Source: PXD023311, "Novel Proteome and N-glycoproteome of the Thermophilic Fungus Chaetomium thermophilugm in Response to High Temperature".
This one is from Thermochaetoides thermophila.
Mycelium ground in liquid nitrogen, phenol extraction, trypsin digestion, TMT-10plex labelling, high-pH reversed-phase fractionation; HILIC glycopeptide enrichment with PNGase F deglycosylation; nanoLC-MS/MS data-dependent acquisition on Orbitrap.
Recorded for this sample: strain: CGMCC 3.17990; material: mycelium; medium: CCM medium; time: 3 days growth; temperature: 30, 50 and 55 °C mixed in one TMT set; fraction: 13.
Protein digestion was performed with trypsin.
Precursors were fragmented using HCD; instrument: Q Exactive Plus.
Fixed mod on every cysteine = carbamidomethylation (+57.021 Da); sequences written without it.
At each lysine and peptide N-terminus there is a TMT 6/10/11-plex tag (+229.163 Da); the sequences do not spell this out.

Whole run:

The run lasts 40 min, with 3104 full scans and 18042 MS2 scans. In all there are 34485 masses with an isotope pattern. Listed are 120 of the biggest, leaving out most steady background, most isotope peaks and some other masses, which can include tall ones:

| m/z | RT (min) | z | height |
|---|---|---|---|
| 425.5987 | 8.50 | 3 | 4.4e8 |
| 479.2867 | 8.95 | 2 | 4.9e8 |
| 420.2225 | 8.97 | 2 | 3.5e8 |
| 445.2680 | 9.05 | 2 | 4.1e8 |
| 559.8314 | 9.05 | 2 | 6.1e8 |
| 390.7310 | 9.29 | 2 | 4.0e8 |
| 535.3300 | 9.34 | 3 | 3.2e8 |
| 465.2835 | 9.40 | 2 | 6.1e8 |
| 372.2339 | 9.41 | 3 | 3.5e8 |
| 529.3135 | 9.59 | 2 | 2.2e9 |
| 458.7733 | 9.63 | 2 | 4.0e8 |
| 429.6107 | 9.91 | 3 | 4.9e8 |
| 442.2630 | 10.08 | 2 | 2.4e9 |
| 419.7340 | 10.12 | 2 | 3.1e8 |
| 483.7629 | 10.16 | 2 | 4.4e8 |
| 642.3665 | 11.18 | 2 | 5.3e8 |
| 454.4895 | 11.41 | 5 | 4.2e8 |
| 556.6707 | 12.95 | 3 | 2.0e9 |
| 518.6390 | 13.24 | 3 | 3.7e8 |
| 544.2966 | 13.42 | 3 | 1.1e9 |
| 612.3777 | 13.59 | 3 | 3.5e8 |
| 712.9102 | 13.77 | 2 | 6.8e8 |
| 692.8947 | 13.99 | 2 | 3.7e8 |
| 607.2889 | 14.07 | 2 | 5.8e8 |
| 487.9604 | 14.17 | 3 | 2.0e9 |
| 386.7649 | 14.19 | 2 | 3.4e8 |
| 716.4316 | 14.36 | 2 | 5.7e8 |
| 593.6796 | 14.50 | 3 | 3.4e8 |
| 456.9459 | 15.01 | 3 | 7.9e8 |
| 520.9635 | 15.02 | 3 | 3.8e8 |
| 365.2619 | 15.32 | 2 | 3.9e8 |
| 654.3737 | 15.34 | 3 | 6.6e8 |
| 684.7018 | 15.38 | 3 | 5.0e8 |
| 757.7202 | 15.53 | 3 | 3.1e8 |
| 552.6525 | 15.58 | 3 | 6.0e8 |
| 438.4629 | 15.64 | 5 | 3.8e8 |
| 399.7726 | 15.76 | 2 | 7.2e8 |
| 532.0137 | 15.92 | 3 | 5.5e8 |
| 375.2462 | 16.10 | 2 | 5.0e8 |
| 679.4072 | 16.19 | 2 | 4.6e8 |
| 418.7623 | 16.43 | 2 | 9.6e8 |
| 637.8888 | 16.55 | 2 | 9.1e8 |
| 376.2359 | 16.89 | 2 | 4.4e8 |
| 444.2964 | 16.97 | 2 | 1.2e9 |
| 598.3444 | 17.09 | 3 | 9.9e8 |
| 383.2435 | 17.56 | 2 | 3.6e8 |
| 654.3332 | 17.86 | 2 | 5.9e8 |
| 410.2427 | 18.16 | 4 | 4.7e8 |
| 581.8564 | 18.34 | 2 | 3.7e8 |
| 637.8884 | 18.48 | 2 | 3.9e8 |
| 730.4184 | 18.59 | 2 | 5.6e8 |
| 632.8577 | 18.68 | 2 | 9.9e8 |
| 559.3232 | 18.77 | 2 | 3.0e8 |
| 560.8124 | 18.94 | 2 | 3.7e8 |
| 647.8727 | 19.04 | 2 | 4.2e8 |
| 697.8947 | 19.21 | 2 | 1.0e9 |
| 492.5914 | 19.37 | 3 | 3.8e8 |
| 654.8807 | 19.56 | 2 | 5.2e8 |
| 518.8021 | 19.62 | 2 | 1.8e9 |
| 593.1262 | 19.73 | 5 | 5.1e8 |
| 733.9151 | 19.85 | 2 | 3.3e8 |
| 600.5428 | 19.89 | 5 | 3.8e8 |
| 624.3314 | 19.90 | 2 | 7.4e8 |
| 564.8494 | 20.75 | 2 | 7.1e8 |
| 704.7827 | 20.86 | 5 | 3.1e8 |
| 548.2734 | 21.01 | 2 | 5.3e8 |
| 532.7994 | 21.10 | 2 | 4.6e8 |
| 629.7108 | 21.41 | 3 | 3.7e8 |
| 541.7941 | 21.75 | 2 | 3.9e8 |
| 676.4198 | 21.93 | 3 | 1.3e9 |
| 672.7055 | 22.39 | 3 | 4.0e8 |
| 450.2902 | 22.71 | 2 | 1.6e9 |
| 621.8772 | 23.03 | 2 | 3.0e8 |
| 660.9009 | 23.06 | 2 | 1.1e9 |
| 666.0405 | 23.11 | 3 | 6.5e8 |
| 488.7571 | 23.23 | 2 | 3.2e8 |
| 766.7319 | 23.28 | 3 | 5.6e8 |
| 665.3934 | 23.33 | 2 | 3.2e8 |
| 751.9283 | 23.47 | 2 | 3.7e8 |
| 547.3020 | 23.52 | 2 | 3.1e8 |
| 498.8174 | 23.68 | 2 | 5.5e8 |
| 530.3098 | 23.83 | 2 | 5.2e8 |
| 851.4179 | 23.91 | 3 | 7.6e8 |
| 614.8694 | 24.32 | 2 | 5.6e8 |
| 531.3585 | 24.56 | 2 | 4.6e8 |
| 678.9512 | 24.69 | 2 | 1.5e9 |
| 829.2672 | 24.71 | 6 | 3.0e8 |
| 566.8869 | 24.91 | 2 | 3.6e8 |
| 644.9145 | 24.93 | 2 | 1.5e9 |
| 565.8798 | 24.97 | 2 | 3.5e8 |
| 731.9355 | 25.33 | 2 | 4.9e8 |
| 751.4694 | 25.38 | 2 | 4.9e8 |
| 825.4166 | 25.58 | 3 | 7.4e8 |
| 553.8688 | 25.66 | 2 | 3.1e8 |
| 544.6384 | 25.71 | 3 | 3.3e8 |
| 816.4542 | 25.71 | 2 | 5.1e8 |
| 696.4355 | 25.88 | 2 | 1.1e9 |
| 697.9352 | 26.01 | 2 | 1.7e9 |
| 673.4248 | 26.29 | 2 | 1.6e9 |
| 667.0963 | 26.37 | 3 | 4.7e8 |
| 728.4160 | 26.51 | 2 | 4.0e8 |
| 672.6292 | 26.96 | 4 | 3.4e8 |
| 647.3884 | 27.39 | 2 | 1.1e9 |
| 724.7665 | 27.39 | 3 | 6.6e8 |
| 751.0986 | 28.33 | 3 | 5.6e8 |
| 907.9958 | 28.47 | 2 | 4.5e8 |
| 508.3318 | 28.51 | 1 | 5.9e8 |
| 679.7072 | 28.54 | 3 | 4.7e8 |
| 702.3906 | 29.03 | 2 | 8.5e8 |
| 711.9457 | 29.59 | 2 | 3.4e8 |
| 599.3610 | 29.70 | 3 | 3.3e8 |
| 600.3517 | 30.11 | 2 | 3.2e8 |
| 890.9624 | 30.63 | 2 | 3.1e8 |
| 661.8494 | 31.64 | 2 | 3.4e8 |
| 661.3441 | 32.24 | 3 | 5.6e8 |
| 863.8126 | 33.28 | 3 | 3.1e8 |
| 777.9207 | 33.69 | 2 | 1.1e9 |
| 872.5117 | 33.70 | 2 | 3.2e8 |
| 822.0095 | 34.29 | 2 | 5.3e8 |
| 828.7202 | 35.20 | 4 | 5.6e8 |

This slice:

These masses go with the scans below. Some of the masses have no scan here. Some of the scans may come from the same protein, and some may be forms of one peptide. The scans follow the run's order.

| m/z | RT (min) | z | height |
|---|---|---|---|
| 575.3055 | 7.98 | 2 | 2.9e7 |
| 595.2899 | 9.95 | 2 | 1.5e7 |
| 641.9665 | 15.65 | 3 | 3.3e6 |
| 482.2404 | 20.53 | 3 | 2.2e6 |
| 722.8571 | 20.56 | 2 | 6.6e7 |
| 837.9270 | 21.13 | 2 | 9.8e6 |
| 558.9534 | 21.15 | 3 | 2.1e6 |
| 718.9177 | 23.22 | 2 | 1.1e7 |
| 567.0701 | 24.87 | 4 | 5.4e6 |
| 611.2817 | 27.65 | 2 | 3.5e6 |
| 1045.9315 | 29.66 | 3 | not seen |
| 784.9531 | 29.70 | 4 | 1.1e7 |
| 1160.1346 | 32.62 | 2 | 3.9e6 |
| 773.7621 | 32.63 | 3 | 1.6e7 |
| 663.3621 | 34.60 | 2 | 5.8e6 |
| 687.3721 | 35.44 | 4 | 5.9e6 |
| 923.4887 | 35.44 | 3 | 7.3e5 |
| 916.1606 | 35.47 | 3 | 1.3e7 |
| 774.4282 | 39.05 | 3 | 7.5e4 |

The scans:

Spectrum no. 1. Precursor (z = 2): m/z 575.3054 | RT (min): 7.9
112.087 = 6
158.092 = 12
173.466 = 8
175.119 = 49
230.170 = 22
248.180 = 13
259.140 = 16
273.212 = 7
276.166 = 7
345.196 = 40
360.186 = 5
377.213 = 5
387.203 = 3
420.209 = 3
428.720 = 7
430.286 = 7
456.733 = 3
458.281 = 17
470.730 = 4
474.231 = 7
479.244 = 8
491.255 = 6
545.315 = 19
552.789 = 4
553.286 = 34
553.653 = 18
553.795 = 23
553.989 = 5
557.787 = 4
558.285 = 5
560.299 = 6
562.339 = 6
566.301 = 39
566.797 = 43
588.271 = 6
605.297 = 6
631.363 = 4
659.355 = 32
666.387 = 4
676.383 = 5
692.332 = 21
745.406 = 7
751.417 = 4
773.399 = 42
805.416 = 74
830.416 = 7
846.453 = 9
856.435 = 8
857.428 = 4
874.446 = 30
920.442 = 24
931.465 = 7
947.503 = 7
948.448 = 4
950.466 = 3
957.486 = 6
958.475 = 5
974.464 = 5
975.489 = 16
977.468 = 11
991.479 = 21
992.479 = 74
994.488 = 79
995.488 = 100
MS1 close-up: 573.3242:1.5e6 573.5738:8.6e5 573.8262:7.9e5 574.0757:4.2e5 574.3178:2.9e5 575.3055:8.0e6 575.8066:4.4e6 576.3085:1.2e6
Explained peaks: 805.416 y7, 175.119 y1, 566.797 precursor-NH3²⁺, 773.399 b5, 345.196 b1, 566.301 precursor-H2O²⁺, 659.355 b4, 874.446 b6, 230.170 cleaved tag, 692.332 y6, 545.315 b3, 458.281 b2, 259.140 y2-NH3, 975.489 b7, 158.092 y1-NH3, 846.453 a6, 856.435 b6-H2O, 430.286 a2, 474.231 y4-NH3, 276.166 y2, 947.503 a7, 745.406 a5, 112.087 immonium R-NH3, 588.271 y5-NH3, 605.297 y5, 957.486 b7-H2O, 491.255 y4, 958.475 b7-NH3, 360.186 y3-NH3, 377.213 y3, 631.363 a4
Proposed peptide: DLSNNTTR
Assignment confidence: 0.99
Source protein: Coatomer subunit alpha (CTHT_0049000, G0SB59, Chaetomium thermophilum)

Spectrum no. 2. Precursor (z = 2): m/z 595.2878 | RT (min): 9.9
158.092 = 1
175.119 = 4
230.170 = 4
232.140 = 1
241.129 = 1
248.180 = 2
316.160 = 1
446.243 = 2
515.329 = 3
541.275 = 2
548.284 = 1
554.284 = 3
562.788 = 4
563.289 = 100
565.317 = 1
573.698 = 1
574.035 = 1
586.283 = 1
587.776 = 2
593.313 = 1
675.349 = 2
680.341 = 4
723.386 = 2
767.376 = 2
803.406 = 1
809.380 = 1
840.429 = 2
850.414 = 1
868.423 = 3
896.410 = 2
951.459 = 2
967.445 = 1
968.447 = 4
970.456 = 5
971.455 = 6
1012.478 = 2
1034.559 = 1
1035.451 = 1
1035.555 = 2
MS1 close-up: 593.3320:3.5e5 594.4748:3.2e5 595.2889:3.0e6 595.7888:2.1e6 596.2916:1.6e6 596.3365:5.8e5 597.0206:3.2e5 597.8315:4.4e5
Explained peaks: 563.289 precursor-CH4SO²⁺, 175.119 y1, 230.170 cleaved tag, 680.341 b4, 868.423 b6, 767.376 b5, 446.243 b2, 840.429 a6, 951.459 b7-CH4SO, 850.414 b6-H2O, 565.317 a3, 593.313 b3, 586.283 precursor-H2O²⁺, 809.380 y7-CH4SO, 158.092 y1-NH3
Proposed peptide: SEFSSTM[Oxidation]R
Assignment confidence: 0.90
Source protein: 2-oxoisovalerate dehydrogenase subunit alpha (CTHT_0043530, G0S8V2, Chaetomium thermophilum)

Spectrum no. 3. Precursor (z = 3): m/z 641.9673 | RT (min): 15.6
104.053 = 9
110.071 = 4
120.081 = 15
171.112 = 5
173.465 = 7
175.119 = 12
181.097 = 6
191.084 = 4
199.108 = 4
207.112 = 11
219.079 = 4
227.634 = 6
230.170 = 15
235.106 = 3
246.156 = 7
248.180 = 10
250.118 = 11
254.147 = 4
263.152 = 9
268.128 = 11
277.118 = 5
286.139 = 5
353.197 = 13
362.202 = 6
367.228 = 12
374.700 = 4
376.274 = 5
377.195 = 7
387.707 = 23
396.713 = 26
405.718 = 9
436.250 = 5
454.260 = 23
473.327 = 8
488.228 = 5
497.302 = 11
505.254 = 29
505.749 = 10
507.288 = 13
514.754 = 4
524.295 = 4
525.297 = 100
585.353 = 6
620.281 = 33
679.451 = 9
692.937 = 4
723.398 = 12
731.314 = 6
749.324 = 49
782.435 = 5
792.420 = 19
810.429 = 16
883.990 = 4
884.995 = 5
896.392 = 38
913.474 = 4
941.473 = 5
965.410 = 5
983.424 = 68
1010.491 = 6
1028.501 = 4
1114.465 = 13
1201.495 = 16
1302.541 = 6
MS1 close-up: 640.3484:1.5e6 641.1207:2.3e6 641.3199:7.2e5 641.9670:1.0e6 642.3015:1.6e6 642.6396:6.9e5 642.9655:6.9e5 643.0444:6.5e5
Explained peaks: 525.297 b3, 983.424 y8, 749.324 y6, 896.392 y7, 620.281 y5, 505.254 y4, 396.713 b6-H2O²⁺, 454.260 b2, 792.420 b6-H2O, 1201.495 y10, 810.429 b6, 230.170 cleaved tag, 120.081 immonium F, 353.197 b5-H2O²⁺, 507.288 b3-H2O, 1114.465 y9, 175.119 y1, 367.228 b1, 723.398 b5, 207.112 SF-CO internal, 268.128 PTS-H2O internal, 497.302 a3, 505.749 b8-H2O²⁺, 104.053 immonium M, 405.718 b6²⁺, 263.152 b3²⁺, 246.156 y2, 377.195 y3, 1010.491 b8-H2O, 731.314 y6-H2O, 227.634 b2²⁺, 362.202 b5²⁺, 1302.541 y11, 181.097 PT-H2O internal, 965.410 y8-H2O, 277.118 FE internal, 941.473 b7, 488.228 y4-NH3, 171.112 PT-CO internal, 782.435 a6, 286.139 PTS internal, 436.250 b2-H2O, 110.071 immonium H, 199.108 PT internal, 254.147 b3-H2O²⁺, 514.754 b8²⁺, 1028.501 b8, 219.079 SM internal, 913.474 a7, 191.084 SM-CO internal, 235.106 SF internal
Proposed peptide: HSAPTSMSFEDQMAR
Assignment confidence: 0.99
Source protein: Coatomer subunit alpha (CTHT_0049000, G0SB59, Chaetomium thermophilum)

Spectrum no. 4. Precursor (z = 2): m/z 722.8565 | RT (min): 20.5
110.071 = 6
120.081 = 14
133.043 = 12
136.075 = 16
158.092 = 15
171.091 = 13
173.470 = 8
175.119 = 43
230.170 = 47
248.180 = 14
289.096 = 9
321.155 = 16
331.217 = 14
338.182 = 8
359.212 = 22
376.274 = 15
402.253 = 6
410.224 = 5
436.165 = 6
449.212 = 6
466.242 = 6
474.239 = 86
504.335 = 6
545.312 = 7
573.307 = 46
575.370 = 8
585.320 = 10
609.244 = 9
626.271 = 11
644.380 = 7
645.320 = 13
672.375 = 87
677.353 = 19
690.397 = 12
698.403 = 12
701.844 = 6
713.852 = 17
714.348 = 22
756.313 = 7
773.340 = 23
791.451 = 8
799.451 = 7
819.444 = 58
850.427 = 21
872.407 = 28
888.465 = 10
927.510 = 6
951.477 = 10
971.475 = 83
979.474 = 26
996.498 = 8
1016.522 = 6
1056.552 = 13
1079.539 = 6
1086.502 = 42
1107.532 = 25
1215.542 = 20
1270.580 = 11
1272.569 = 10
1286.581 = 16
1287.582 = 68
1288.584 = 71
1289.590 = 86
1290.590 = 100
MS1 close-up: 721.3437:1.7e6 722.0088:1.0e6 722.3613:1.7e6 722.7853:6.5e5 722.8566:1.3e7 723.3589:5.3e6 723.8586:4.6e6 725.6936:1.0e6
Explained peaks: 672.375 b4, 474.239 b2, 971.475 y7, 819.444 b5, 230.170 cleaved tag, 573.307 b3, 175.119 y1, 1086.502 y8, 872.407 y6, 979.474 b6, 1107.532 b7, 773.340 y5, 359.212 b1, 714.348 precursor-NH3²⁺, 713.852 precursor-H2O²⁺, 321.155 y2-NH3, 136.075 immonium Y, 158.092 y1-NH3, 120.081 immonium F, 331.217 a1, 133.043 immonium C(cam), 626.271 y4, 951.477 a6, 609.244 y4-NH3, 289.096 CQ internal, 338.182 y2, 791.451 a5, 644.380 a4, 545.312 a3, 756.313 y5-NH3, 436.165 FCQ internal, 1079.539 a7, 449.212 y3-NH3, 466.242 y3
Proposed peptide: EDVVFCQYR
Assignment confidence: 0.99
Source protein: 2-oxoisovalerate dehydrogenase subunit alpha (CTHT_0043530, G0S8V2, Chaetomium thermophilum)

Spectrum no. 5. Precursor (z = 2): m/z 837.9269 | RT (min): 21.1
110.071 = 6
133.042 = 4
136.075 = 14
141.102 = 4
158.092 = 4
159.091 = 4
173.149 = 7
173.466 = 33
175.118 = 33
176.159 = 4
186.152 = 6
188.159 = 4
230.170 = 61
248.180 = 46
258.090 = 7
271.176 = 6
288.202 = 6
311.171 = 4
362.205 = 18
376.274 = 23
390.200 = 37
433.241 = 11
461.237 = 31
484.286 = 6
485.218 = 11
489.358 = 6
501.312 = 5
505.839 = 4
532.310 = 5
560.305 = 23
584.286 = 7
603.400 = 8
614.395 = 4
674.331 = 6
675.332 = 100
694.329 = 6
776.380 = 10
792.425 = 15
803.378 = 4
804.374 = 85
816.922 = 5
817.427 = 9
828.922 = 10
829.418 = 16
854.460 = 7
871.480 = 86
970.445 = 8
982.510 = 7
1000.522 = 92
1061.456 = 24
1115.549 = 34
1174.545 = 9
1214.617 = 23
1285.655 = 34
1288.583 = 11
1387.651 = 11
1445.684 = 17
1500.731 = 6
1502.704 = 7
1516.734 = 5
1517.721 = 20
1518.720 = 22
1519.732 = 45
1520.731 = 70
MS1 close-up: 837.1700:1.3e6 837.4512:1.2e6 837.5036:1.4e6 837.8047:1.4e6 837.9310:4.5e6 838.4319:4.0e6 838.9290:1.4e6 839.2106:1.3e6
Explained peaks: 675.332 b4, 1000.522 y8, 871.480 y7, 804.374 b5, 230.170 cleaved tag, 390.200 b1, 1285.655 y11, 1115.549 y9, 175.118 y1, 461.237 b2, 1061.456 b7, 560.305 b3, 1214.617 y10, 362.205 a1, 829.418 precursor-NH3²⁺, 433.241 a2, 1387.651 b10, 1288.583 b9, 485.218 PCLN internal, 828.922 precursor-H2O²⁺, 776.380 a5, 1174.545 b8, 258.090 PC internal, 584.286 PCLNV internal, 854.460 y7-NH3, 982.510 y8-H2O, 484.286 y4-NH3, 271.176 y2-NH3, 1500.731 b11, 288.202 y2, 532.310 a3, 501.312 y4, 614.395 y5, 133.042 immonium C(cam), 158.092 y1-NH3
Proposed peptide: CAVDEPCLNVIR
Assignment confidence: 0.99
Source protein: Isopenicillin N synthase-like Fe(2+) 2OG dioxygenase domain-containing protein (CTHT_0021570, G0S3K4, Chaetomium thermophilum)

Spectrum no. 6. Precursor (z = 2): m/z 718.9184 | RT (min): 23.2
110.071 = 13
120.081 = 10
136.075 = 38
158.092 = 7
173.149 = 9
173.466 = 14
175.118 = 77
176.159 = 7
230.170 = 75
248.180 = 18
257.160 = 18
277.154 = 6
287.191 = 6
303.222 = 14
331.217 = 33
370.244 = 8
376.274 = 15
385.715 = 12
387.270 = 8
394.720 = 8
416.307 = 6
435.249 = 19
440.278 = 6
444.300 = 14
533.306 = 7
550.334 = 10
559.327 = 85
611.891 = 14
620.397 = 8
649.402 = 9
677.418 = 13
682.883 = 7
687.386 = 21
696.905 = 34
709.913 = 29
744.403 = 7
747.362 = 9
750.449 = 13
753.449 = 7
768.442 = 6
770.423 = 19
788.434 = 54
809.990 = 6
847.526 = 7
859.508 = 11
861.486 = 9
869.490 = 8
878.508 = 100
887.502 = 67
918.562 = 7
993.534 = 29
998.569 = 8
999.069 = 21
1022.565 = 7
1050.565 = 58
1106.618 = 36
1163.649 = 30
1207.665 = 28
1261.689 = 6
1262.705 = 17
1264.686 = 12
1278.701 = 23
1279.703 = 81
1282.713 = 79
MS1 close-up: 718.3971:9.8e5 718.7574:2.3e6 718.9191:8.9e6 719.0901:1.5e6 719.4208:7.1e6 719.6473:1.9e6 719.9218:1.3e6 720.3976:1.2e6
Explained peaks: 878.508 y7, 559.327 b3, 175.118 y1, 230.170 cleaved tag, 887.502 b6, 1050.565 b7, 788.434 b5, 136.075 immonium Y, 1106.618 y9, 331.217 b1, 1163.649 b8, 993.534 y8, 709.913 precursor-H2O²⁺, 687.386 b4, 770.423 b5-H2O, 257.160 y2-NH3, 444.300 b2, 303.222 a1, 750.449 y6, 859.508 a6, 550.334 y4, 861.486 y7-NH3, 649.402 y5, 370.244 y3-NH3, 387.270 y3, 869.490 b6-H2O, 533.306 y4-NH3, 1022.565 a7, 158.092 y1-NH3, 277.154 YL internal, 416.307 a2
Proposed peptide: TLDQTVYLVR
Assignment confidence: 0.99
Source protein: Coatomer subunit alpha (CTHT_0049000, G0SB59, Chaetomium thermophilum)
Likely co-fragmented peptide: LEVRPQHFAGLGPFK (3+), giving 376.274 y1, 620.397 y3, 677.418 y4, 847.526 y6, 918.562 y7

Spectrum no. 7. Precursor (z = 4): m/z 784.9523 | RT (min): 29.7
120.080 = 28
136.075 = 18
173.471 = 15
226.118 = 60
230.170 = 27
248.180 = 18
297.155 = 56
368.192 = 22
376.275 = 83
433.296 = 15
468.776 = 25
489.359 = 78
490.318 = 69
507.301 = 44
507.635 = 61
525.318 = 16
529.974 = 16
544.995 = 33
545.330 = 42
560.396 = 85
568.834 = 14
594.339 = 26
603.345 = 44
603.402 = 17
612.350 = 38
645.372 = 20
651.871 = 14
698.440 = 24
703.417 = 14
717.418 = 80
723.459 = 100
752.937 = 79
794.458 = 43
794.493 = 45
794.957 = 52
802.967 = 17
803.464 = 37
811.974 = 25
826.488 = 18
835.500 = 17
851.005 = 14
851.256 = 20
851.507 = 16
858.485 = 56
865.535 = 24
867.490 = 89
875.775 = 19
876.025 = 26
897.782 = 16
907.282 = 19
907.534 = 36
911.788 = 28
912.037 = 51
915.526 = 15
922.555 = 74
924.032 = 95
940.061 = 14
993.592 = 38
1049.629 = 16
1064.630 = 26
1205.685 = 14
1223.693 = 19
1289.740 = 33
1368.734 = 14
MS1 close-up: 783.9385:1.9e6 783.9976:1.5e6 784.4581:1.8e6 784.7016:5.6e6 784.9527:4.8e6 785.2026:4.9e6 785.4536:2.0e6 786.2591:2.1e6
Explained peaks: 723.459 y4, 924.032 b15²⁺, 867.490 b14²⁺, 560.396 y3, 376.275 y1, 717.418 b11²⁺, 752.937 b12²⁺, 489.359 y2, 922.555 y7, 226.118 PQ internal, 297.155 PQA internal, 858.485 b14-H2O²⁺, 794.957 b13-H2O²⁺ iso1, 794.493 y5, 603.345 b9-H2O²⁺, 794.458 b13-H2O²⁺, 612.350 b9²⁺, 993.592 y8, 803.464 b13²⁺, 1289.740 y11, 230.170 cleaved tag, 1064.630 y9, 468.776 b6²⁺, 865.535 y6, 698.440 b4, 368.192 PQAA internal, 645.372 y11²⁺, 1223.693 b9, 136.075 immonium Y, 835.500 b5, 1049.629 b7, 525.318 b7²⁺, 915.526 b15-NH3²⁺, 651.871 b10-H2O²⁺, 1205.685 b9-H2O, 568.834 b8²⁺
Proposed peptide: QLNIHTISSPLATQLPQAAGAAYALK at M+1
Assignment confidence: 0.95
Source protein: 2-oxoisovalerate dehydrogenase subunit alpha (CTHT_0043530, G0S8V2, Chaetomium thermophilum)

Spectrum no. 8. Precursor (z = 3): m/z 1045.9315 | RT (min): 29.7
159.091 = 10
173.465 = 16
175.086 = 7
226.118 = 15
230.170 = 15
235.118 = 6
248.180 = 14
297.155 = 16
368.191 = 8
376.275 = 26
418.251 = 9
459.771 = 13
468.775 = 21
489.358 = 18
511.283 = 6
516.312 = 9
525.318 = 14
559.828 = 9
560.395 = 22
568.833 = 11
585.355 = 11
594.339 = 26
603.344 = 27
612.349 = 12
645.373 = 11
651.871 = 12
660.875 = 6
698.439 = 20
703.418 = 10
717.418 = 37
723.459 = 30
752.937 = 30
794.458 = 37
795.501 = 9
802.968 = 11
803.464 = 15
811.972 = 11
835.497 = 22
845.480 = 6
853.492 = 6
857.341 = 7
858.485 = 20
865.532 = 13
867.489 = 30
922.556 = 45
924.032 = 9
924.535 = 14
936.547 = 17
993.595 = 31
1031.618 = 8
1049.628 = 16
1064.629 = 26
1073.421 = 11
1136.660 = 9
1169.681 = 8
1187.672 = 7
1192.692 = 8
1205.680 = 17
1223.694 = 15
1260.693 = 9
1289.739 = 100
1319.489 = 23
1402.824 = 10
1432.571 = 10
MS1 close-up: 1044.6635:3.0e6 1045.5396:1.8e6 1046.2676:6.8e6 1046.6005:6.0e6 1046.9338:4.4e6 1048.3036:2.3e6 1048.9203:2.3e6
Explained peaks: 1289.739 y11, 922.556 y7, 717.418 b11²⁺, 794.458 b13-H2O²⁺, 993.595 y8, 752.937 b12²⁺, 867.489 b14²⁺, 723.459 y4, 603.344 b9-H2O²⁺, 376.275 y1, 1064.629 y9, 560.395 y3, 835.497 b5, 468.775 b6²⁺, 698.439 b4, 858.485 b14-H2O²⁺, 489.358 y2, 936.547 b6, 1205.680 b9-H2O, 1049.628 b7, 297.155 PQA internal, 803.464 b13²⁺, 226.118 PQ internal, 230.170 cleaved tag, 1223.694 b9, 525.318 b7²⁺, 924.535 b15²⁺ iso1, 865.532 y6, 459.771 b6-H2O²⁺, 612.349 b9²⁺, 651.871 b10-H2O²⁺, 568.833 b8²⁺, 585.355 b3, 645.373 y11²⁺, 1402.824 y12, 516.312 b7-H2O²⁺, 418.251 b5²⁺, 924.032 b15²⁺, 1136.660 b8, 559.828 b8-H2O²⁺, 1031.618 b7-H2O, 368.191 PQAA internal, 1192.692 y10, 511.283 PLATQ internal, 660.875 b10²⁺
Proposed peptide: QLNIHTISSPLATQLPQAAGAAYALK
Assignment confidence: 0.95
Source protein: 2-oxoisovalerate dehydrogenase subunit alpha (CTHT_0043530, G0S8V2, Chaetomium thermophilum)

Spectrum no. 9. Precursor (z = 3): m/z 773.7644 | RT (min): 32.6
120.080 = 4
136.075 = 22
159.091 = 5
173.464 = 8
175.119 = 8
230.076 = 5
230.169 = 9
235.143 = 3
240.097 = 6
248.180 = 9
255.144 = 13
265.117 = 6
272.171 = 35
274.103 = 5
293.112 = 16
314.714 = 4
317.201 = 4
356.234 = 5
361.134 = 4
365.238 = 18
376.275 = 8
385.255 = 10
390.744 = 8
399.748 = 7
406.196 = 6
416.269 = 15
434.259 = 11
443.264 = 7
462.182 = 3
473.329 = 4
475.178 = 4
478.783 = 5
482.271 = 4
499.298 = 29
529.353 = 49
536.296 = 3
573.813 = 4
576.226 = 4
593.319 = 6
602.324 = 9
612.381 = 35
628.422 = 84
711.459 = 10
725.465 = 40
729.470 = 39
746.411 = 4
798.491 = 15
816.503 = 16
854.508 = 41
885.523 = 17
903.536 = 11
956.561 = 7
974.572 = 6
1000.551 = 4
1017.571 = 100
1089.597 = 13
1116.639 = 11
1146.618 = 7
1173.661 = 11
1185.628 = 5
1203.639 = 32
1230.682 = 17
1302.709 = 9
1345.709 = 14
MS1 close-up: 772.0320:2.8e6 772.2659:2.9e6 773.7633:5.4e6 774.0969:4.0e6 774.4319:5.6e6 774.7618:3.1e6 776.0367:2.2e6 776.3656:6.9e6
Explained peaks: 1017.571 y8, 628.422 b4, 529.353 b3, 854.508 y7, 725.465 y6, 729.470 b5, 272.171 y2, 612.381 y5, 1203.639 b11, 499.298 y4, 136.075 immonium Y, 885.523 b7-H2O, 1230.682 y11, 293.112 YE internal, 816.503 b6, 416.269 b2, 798.491 b6-H2O, 1345.709 y12, 1089.597 b9, 255.144 y2-NH3, 1116.639 y9, 1173.661 y10, 903.536 b7, 385.255 y3, 711.459 b5-H2O, 1302.709 b12, 230.169 cleaved tag, 175.119 y1, 1146.618 b10, 956.561 b8-H2O, 974.572 b8, 265.117 YE-CO internal, 406.196 YEL internal, 230.076 DGG internal, 1185.628 b11-H2O, 274.103 SAD internal, 361.134 SSAD internal, 1000.551 y8-NH3, 482.271 y4-NH3, 317.201 b1
Proposed peptide: SVLVTSSADGGVYELINLPR
Assignment confidence: 0.99
Source protein: Coatomer subunit alpha (CTHT_0049000, G0SB59, Chaetomium thermophilum)

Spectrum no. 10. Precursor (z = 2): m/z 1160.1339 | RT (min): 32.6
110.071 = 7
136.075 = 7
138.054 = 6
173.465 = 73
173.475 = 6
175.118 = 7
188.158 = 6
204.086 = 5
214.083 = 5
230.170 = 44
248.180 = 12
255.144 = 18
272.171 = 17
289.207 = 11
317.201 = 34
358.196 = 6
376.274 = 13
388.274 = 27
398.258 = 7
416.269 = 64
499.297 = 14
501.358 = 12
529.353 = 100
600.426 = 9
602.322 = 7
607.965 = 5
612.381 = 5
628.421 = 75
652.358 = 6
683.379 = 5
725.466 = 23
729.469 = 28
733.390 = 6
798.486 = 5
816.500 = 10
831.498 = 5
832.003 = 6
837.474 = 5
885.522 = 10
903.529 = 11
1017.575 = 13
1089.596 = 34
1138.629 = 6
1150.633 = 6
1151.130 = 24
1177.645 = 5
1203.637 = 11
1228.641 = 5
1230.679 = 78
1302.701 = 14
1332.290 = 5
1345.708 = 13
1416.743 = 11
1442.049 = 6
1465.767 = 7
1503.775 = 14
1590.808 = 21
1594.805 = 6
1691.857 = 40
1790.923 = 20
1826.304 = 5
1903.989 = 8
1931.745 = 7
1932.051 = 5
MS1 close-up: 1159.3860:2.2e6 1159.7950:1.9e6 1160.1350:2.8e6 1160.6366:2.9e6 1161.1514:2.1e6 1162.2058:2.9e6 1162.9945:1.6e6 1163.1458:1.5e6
The same neutral mass as scan 9, at another charge and at about the same time. Shared peaks include scan 9's y1, y2, y4, y5, y6, y8, y11 and y12.
Explained peaks: 529.353 b3, 1230.679 y11, 628.421 b4, 416.269 b2, 230.170 cleaved tag, 1691.857 y16, 317.201 b1, 1089.596 b9, 729.469 b5, 388.274 a2, 1151.130 precursor-H2O²⁺, 725.466 y6, 1590.808 y15, 1790.923 y17, 255.144 y2-NH3, 272.171 y2, 1503.775 y14, 499.297 y4, 1302.701 b12, 1017.575 y8, 1345.708 y12, 501.358 a3, 1203.637 b11, 903.529 b7, 289.207 a1, 1416.743 y13, 885.522 b7-H2O, 816.500 b6, 600.426 a4, 1903.989 y18, 175.118 y1, 398.258 b2-H2O, 1465.767 b13, 136.075 immonium Y, 1594.805 b14, 612.381 y5, 837.474 y7-NH3, 798.486 b6-H2O
Proposed peptide: SVLVTSSADGGVYELINLPR
Assignment confidence: 0.99
Source protein: Coatomer subunit alpha (CTHT_0049000, G0SB59, Chaetomium thermophilum)

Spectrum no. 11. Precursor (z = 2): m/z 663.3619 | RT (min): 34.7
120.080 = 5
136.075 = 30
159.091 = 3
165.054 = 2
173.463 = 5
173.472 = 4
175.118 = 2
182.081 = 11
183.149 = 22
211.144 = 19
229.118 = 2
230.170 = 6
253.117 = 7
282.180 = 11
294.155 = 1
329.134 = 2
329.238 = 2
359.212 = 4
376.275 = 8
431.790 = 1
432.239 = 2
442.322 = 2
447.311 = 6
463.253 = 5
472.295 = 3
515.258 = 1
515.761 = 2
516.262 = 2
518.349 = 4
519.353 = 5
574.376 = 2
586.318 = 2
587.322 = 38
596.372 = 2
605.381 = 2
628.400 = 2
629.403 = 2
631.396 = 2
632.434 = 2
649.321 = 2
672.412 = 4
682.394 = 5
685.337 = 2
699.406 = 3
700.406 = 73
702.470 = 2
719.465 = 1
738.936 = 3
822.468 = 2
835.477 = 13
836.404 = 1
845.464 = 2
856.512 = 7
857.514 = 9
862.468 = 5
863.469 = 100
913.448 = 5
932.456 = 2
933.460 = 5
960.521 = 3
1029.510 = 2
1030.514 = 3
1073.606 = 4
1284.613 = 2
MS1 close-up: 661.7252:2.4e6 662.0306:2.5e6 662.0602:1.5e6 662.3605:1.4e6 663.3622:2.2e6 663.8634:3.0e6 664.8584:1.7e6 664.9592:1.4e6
Explained peaks: 863.469 b5, 700.406 b4, 587.322 b3, 136.075 immonium Y, 183.149 PL-CO internal, 211.144 PL internal, 835.477 a5, 282.180 PLA internal, 182.081 y1, 253.117 y2, 230.170 cleaved tag, 682.394 b4-H2O, 463.253 y4, 359.212 b1, 1073.606 b7, 672.412 a4, 960.521 b6, 472.295 b2, 845.464 b5-H2O, 229.118 ID internal
Proposed peptide: EIDLYPLAY
Assignment confidence: 0.99
Source protein: Coatomer subunit alpha (CTHT_0049000, G0SB59, Chaetomium thermophilum)

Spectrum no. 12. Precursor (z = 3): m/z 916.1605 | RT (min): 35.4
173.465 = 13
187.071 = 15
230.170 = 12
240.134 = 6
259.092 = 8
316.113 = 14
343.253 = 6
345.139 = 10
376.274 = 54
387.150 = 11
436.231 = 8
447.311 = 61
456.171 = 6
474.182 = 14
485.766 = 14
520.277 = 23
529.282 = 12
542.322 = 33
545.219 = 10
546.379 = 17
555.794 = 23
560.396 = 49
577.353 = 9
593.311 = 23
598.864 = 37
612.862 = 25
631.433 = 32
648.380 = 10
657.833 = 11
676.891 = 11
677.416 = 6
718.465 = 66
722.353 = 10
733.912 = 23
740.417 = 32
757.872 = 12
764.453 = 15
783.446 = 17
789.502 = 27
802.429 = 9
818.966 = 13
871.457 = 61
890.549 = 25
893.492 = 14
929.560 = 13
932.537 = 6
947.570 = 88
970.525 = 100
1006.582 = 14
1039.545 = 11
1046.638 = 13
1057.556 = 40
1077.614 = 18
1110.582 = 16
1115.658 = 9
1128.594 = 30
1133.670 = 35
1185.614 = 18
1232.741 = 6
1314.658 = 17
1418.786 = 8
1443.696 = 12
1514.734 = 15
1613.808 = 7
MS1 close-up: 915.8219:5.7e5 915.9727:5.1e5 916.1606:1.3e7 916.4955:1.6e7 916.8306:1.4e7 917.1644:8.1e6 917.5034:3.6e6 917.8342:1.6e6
Explained peaks: 970.525 b6, 947.570 y8, 718.465 y5, 447.311 y2, 871.457 b5, 376.274 y1, 560.396 y3, 1057.556 b7, 1133.670 y10, 740.417 b4, 631.433 y4, 1128.594 b8, 789.502 y6, 890.549 y7, 1185.614 b9, 1314.658 b10, 1110.582 b8-H2O, 1514.734 b12, 187.071 GE internal, 316.113 GEE internal, 1046.638 y9, 929.560 y8-H2O, 1443.696 b11, 230.170 cleaved tag, 387.150 AGEE internal, 1039.545 b7-H2O, 345.139 SAGE internal, 1115.658 y10-H2O, 577.353 b3, 259.092 EE internal, 1613.808 b13, 1232.741 y11, 343.253 b1
Proposed peptide: LSFYMVSAGEEAVSVGTASALAK
Assignment confidence: 0.99
Source protein: 2-oxoisovalerate dehydrogenase subunit alpha (CTHT_0043530, G0S8V2, Chaetomium thermophilum)

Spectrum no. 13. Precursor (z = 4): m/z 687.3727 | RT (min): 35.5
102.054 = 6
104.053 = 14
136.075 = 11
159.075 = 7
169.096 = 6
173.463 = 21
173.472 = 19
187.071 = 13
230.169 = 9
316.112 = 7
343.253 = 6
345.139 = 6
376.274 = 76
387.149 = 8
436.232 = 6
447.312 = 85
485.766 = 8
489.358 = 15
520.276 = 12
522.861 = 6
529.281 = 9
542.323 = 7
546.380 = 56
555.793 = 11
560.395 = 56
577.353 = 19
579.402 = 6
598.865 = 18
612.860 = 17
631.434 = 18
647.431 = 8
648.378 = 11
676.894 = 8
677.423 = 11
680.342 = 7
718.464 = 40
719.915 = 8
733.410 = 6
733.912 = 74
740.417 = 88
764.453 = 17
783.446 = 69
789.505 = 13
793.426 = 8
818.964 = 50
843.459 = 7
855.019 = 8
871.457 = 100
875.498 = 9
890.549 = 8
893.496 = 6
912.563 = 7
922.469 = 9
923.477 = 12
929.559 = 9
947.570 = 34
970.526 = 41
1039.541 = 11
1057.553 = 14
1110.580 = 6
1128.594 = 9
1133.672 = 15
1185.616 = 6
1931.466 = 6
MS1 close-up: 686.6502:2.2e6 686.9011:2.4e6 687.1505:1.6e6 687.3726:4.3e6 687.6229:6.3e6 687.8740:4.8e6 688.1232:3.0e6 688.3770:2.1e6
The same neutral mass as scan 12, in a different charge state and at about the same time. Shared peaks include that scan's y2, y3, y4, y5, y6, y7, y8 and y10.
Explained peaks: 871.457 b5, 740.417 b4, 447.312 y2, 376.274 y1, 560.395 y3, 970.526 b6, 718.464 y5, 947.570 y8, 577.353 b3, 631.434 y4, 1133.672 y10, 1057.553 b7, 104.053 immonium M, 187.071 GE internal, 789.505 y6, 1039.541 b7-H2O, 136.075 immonium Y, 230.169 cleaved tag, 929.559 y8-H2O, 1128.594 b8, 387.149 AGEE internal, 890.549 y7, 316.112 GEE internal, 843.459 a5, 159.075 SA internal, 1110.580 b8-H2O, 343.253 b1, 102.054 immonium E, 1185.616 b9, 345.139 SAGE internal
Proposed peptide: LSFYMVSAGEEAVSVGTASALAK
Assignment confidence: 0.99
Source protein: 2-oxoisovalerate dehydrogenase subunit alpha (CTHT_0043530, G0S8V2, Chaetomium thermophilum)

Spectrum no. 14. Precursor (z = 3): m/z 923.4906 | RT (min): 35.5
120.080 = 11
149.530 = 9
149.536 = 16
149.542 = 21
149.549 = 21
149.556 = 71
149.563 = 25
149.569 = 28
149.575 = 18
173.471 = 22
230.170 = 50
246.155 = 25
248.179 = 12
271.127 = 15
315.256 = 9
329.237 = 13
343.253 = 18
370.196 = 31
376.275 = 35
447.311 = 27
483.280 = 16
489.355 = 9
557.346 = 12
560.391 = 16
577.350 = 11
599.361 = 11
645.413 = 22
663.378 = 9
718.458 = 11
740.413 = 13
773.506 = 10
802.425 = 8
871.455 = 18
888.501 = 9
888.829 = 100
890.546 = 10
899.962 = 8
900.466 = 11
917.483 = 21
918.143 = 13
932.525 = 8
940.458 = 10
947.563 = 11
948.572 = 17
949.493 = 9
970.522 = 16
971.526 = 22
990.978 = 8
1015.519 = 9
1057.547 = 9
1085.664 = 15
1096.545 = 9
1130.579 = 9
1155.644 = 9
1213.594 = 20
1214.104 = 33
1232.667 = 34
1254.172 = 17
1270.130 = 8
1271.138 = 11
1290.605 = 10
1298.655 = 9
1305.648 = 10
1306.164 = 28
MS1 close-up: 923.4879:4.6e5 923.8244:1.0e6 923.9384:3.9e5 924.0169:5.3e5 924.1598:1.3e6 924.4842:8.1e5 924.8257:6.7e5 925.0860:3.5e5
Explained peaks: no ion series assigned
Proposed peptide: no reliable match

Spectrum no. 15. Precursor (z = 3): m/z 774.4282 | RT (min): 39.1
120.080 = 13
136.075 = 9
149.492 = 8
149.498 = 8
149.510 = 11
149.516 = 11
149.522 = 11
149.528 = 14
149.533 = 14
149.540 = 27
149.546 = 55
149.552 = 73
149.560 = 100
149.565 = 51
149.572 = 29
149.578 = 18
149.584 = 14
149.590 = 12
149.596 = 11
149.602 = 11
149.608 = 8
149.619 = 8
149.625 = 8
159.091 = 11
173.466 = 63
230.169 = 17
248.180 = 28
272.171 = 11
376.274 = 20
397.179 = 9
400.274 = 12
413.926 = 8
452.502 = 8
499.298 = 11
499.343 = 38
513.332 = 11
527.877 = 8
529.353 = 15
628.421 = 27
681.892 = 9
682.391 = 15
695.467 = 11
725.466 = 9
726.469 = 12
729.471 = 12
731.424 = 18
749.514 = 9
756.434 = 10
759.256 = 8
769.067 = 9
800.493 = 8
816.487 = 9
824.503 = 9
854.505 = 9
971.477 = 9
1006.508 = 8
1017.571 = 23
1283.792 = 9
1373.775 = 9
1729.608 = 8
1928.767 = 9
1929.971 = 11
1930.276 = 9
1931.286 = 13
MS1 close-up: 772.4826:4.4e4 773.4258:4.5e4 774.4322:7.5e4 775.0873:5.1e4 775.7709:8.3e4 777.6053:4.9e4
Explained peaks: 628.421 b4, 1017.571 y8, 230.169 cleaved tag, 529.353 b3, 729.471 b5, 726.469 y6 iso1, 499.298 y4, 272.171 y2, 854.505 y7, 136.075 immonium Y, 725.466 y6
Proposed peptide: SVLVTSSADGGVYELINLPR at M+2
Assignment confidence: 0.90
Source protein: Coatomer subunit alpha (CTHT_0049000, G0SB59, Chaetomium thermophilum)

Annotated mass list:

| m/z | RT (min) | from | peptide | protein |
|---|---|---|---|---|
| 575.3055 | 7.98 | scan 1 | DLSNNTTR | Coatomer subunit alpha (G0SB59) |
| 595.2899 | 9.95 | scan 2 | SEFSSTM[Oxidation]R | 2-oxoisovalerate dehydrogenase subunit alpha (G0S8V2) |
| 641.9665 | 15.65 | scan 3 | HSAPTSMSFEDQMAR | Coatomer subunit alpha (G0SB59) |
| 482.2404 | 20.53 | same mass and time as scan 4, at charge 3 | EDVVFCQYR | 2-oxoisovalerate dehydrogenase subunit alpha (G0S8V2) |
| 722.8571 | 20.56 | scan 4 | EDVVFCQYR | 2-oxoisovalerate dehydrogenase subunit alpha (G0S8V2) |
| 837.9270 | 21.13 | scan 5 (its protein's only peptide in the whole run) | CAVDEPCLNVIR | Isopenicillin N synthase-like Fe(2+) 2OG dioxygenase domain-containing protein (G0S3K4) (rests on one peptide) |
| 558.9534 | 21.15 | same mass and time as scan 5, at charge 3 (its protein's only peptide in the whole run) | CAVDEPCLNVIR | Isopenicillin N synthase-like Fe(2+) 2OG dioxygenase domain-containing protein (G0S3K4) (rests on one peptide) |
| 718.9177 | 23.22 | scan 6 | TLDQTVYLVR | Coatomer subunit alpha (G0SB59) |
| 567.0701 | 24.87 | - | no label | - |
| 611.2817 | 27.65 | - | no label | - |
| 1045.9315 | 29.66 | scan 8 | QLNIHTISSPLATQLPQAAGAAYALK | 2-oxoisovalerate dehydrogenase subunit alpha (G0S8V2) |
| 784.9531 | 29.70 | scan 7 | QLNIHTISSPLATQLPQAAGAAYALK at M+1 | 2-oxoisovalerate dehydrogenase subunit alpha (G0S8V2) |
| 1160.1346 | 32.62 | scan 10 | SVLVTSSADGGVYELINLPR | Coatomer subunit alpha (G0SB59) |
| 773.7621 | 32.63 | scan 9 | SVLVTSSADGGVYELINLPR | Coatomer subunit alpha (G0SB59) |
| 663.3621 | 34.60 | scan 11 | EIDLYPLAY | Coatomer subunit alpha (G0SB59) |
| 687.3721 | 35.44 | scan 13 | LSFYMVSAGEEAVSVGTASALAK | 2-oxoisovalerate dehydrogenase subunit alpha (G0S8V2) |
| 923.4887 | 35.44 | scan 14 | no label | - |
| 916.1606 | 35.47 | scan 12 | LSFYMVSAGEEAVSVGTASALAK | 2-oxoisovalerate dehydrogenase subunit alpha (G0S8V2) |
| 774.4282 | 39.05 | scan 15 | SVLVTSSADGGVYELINLPR at M+2 | Coatomer subunit alpha (G0SB59) |

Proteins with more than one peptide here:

- Scans 1, 3, 6, 9, 10, 11 and 15: 5 peptides of Coatomer subunit alpha (CTHT_0049000, G0SB59, Chaetomium thermophilum). These scans cover residues 172-186, 385-404, 445-452, 570-579 and 758-766 of its 1212 residues.
- Scans 2, 4, 7, 8, 12 and 13: 4 peptides of 2-oxoisovalerate dehydrogenase subunit alpha (CTHT_0043530, G0S8V2, Chaetomium thermophilum). These scans cover residues 64-71, 133-164 and 204-229 of its 508 residues.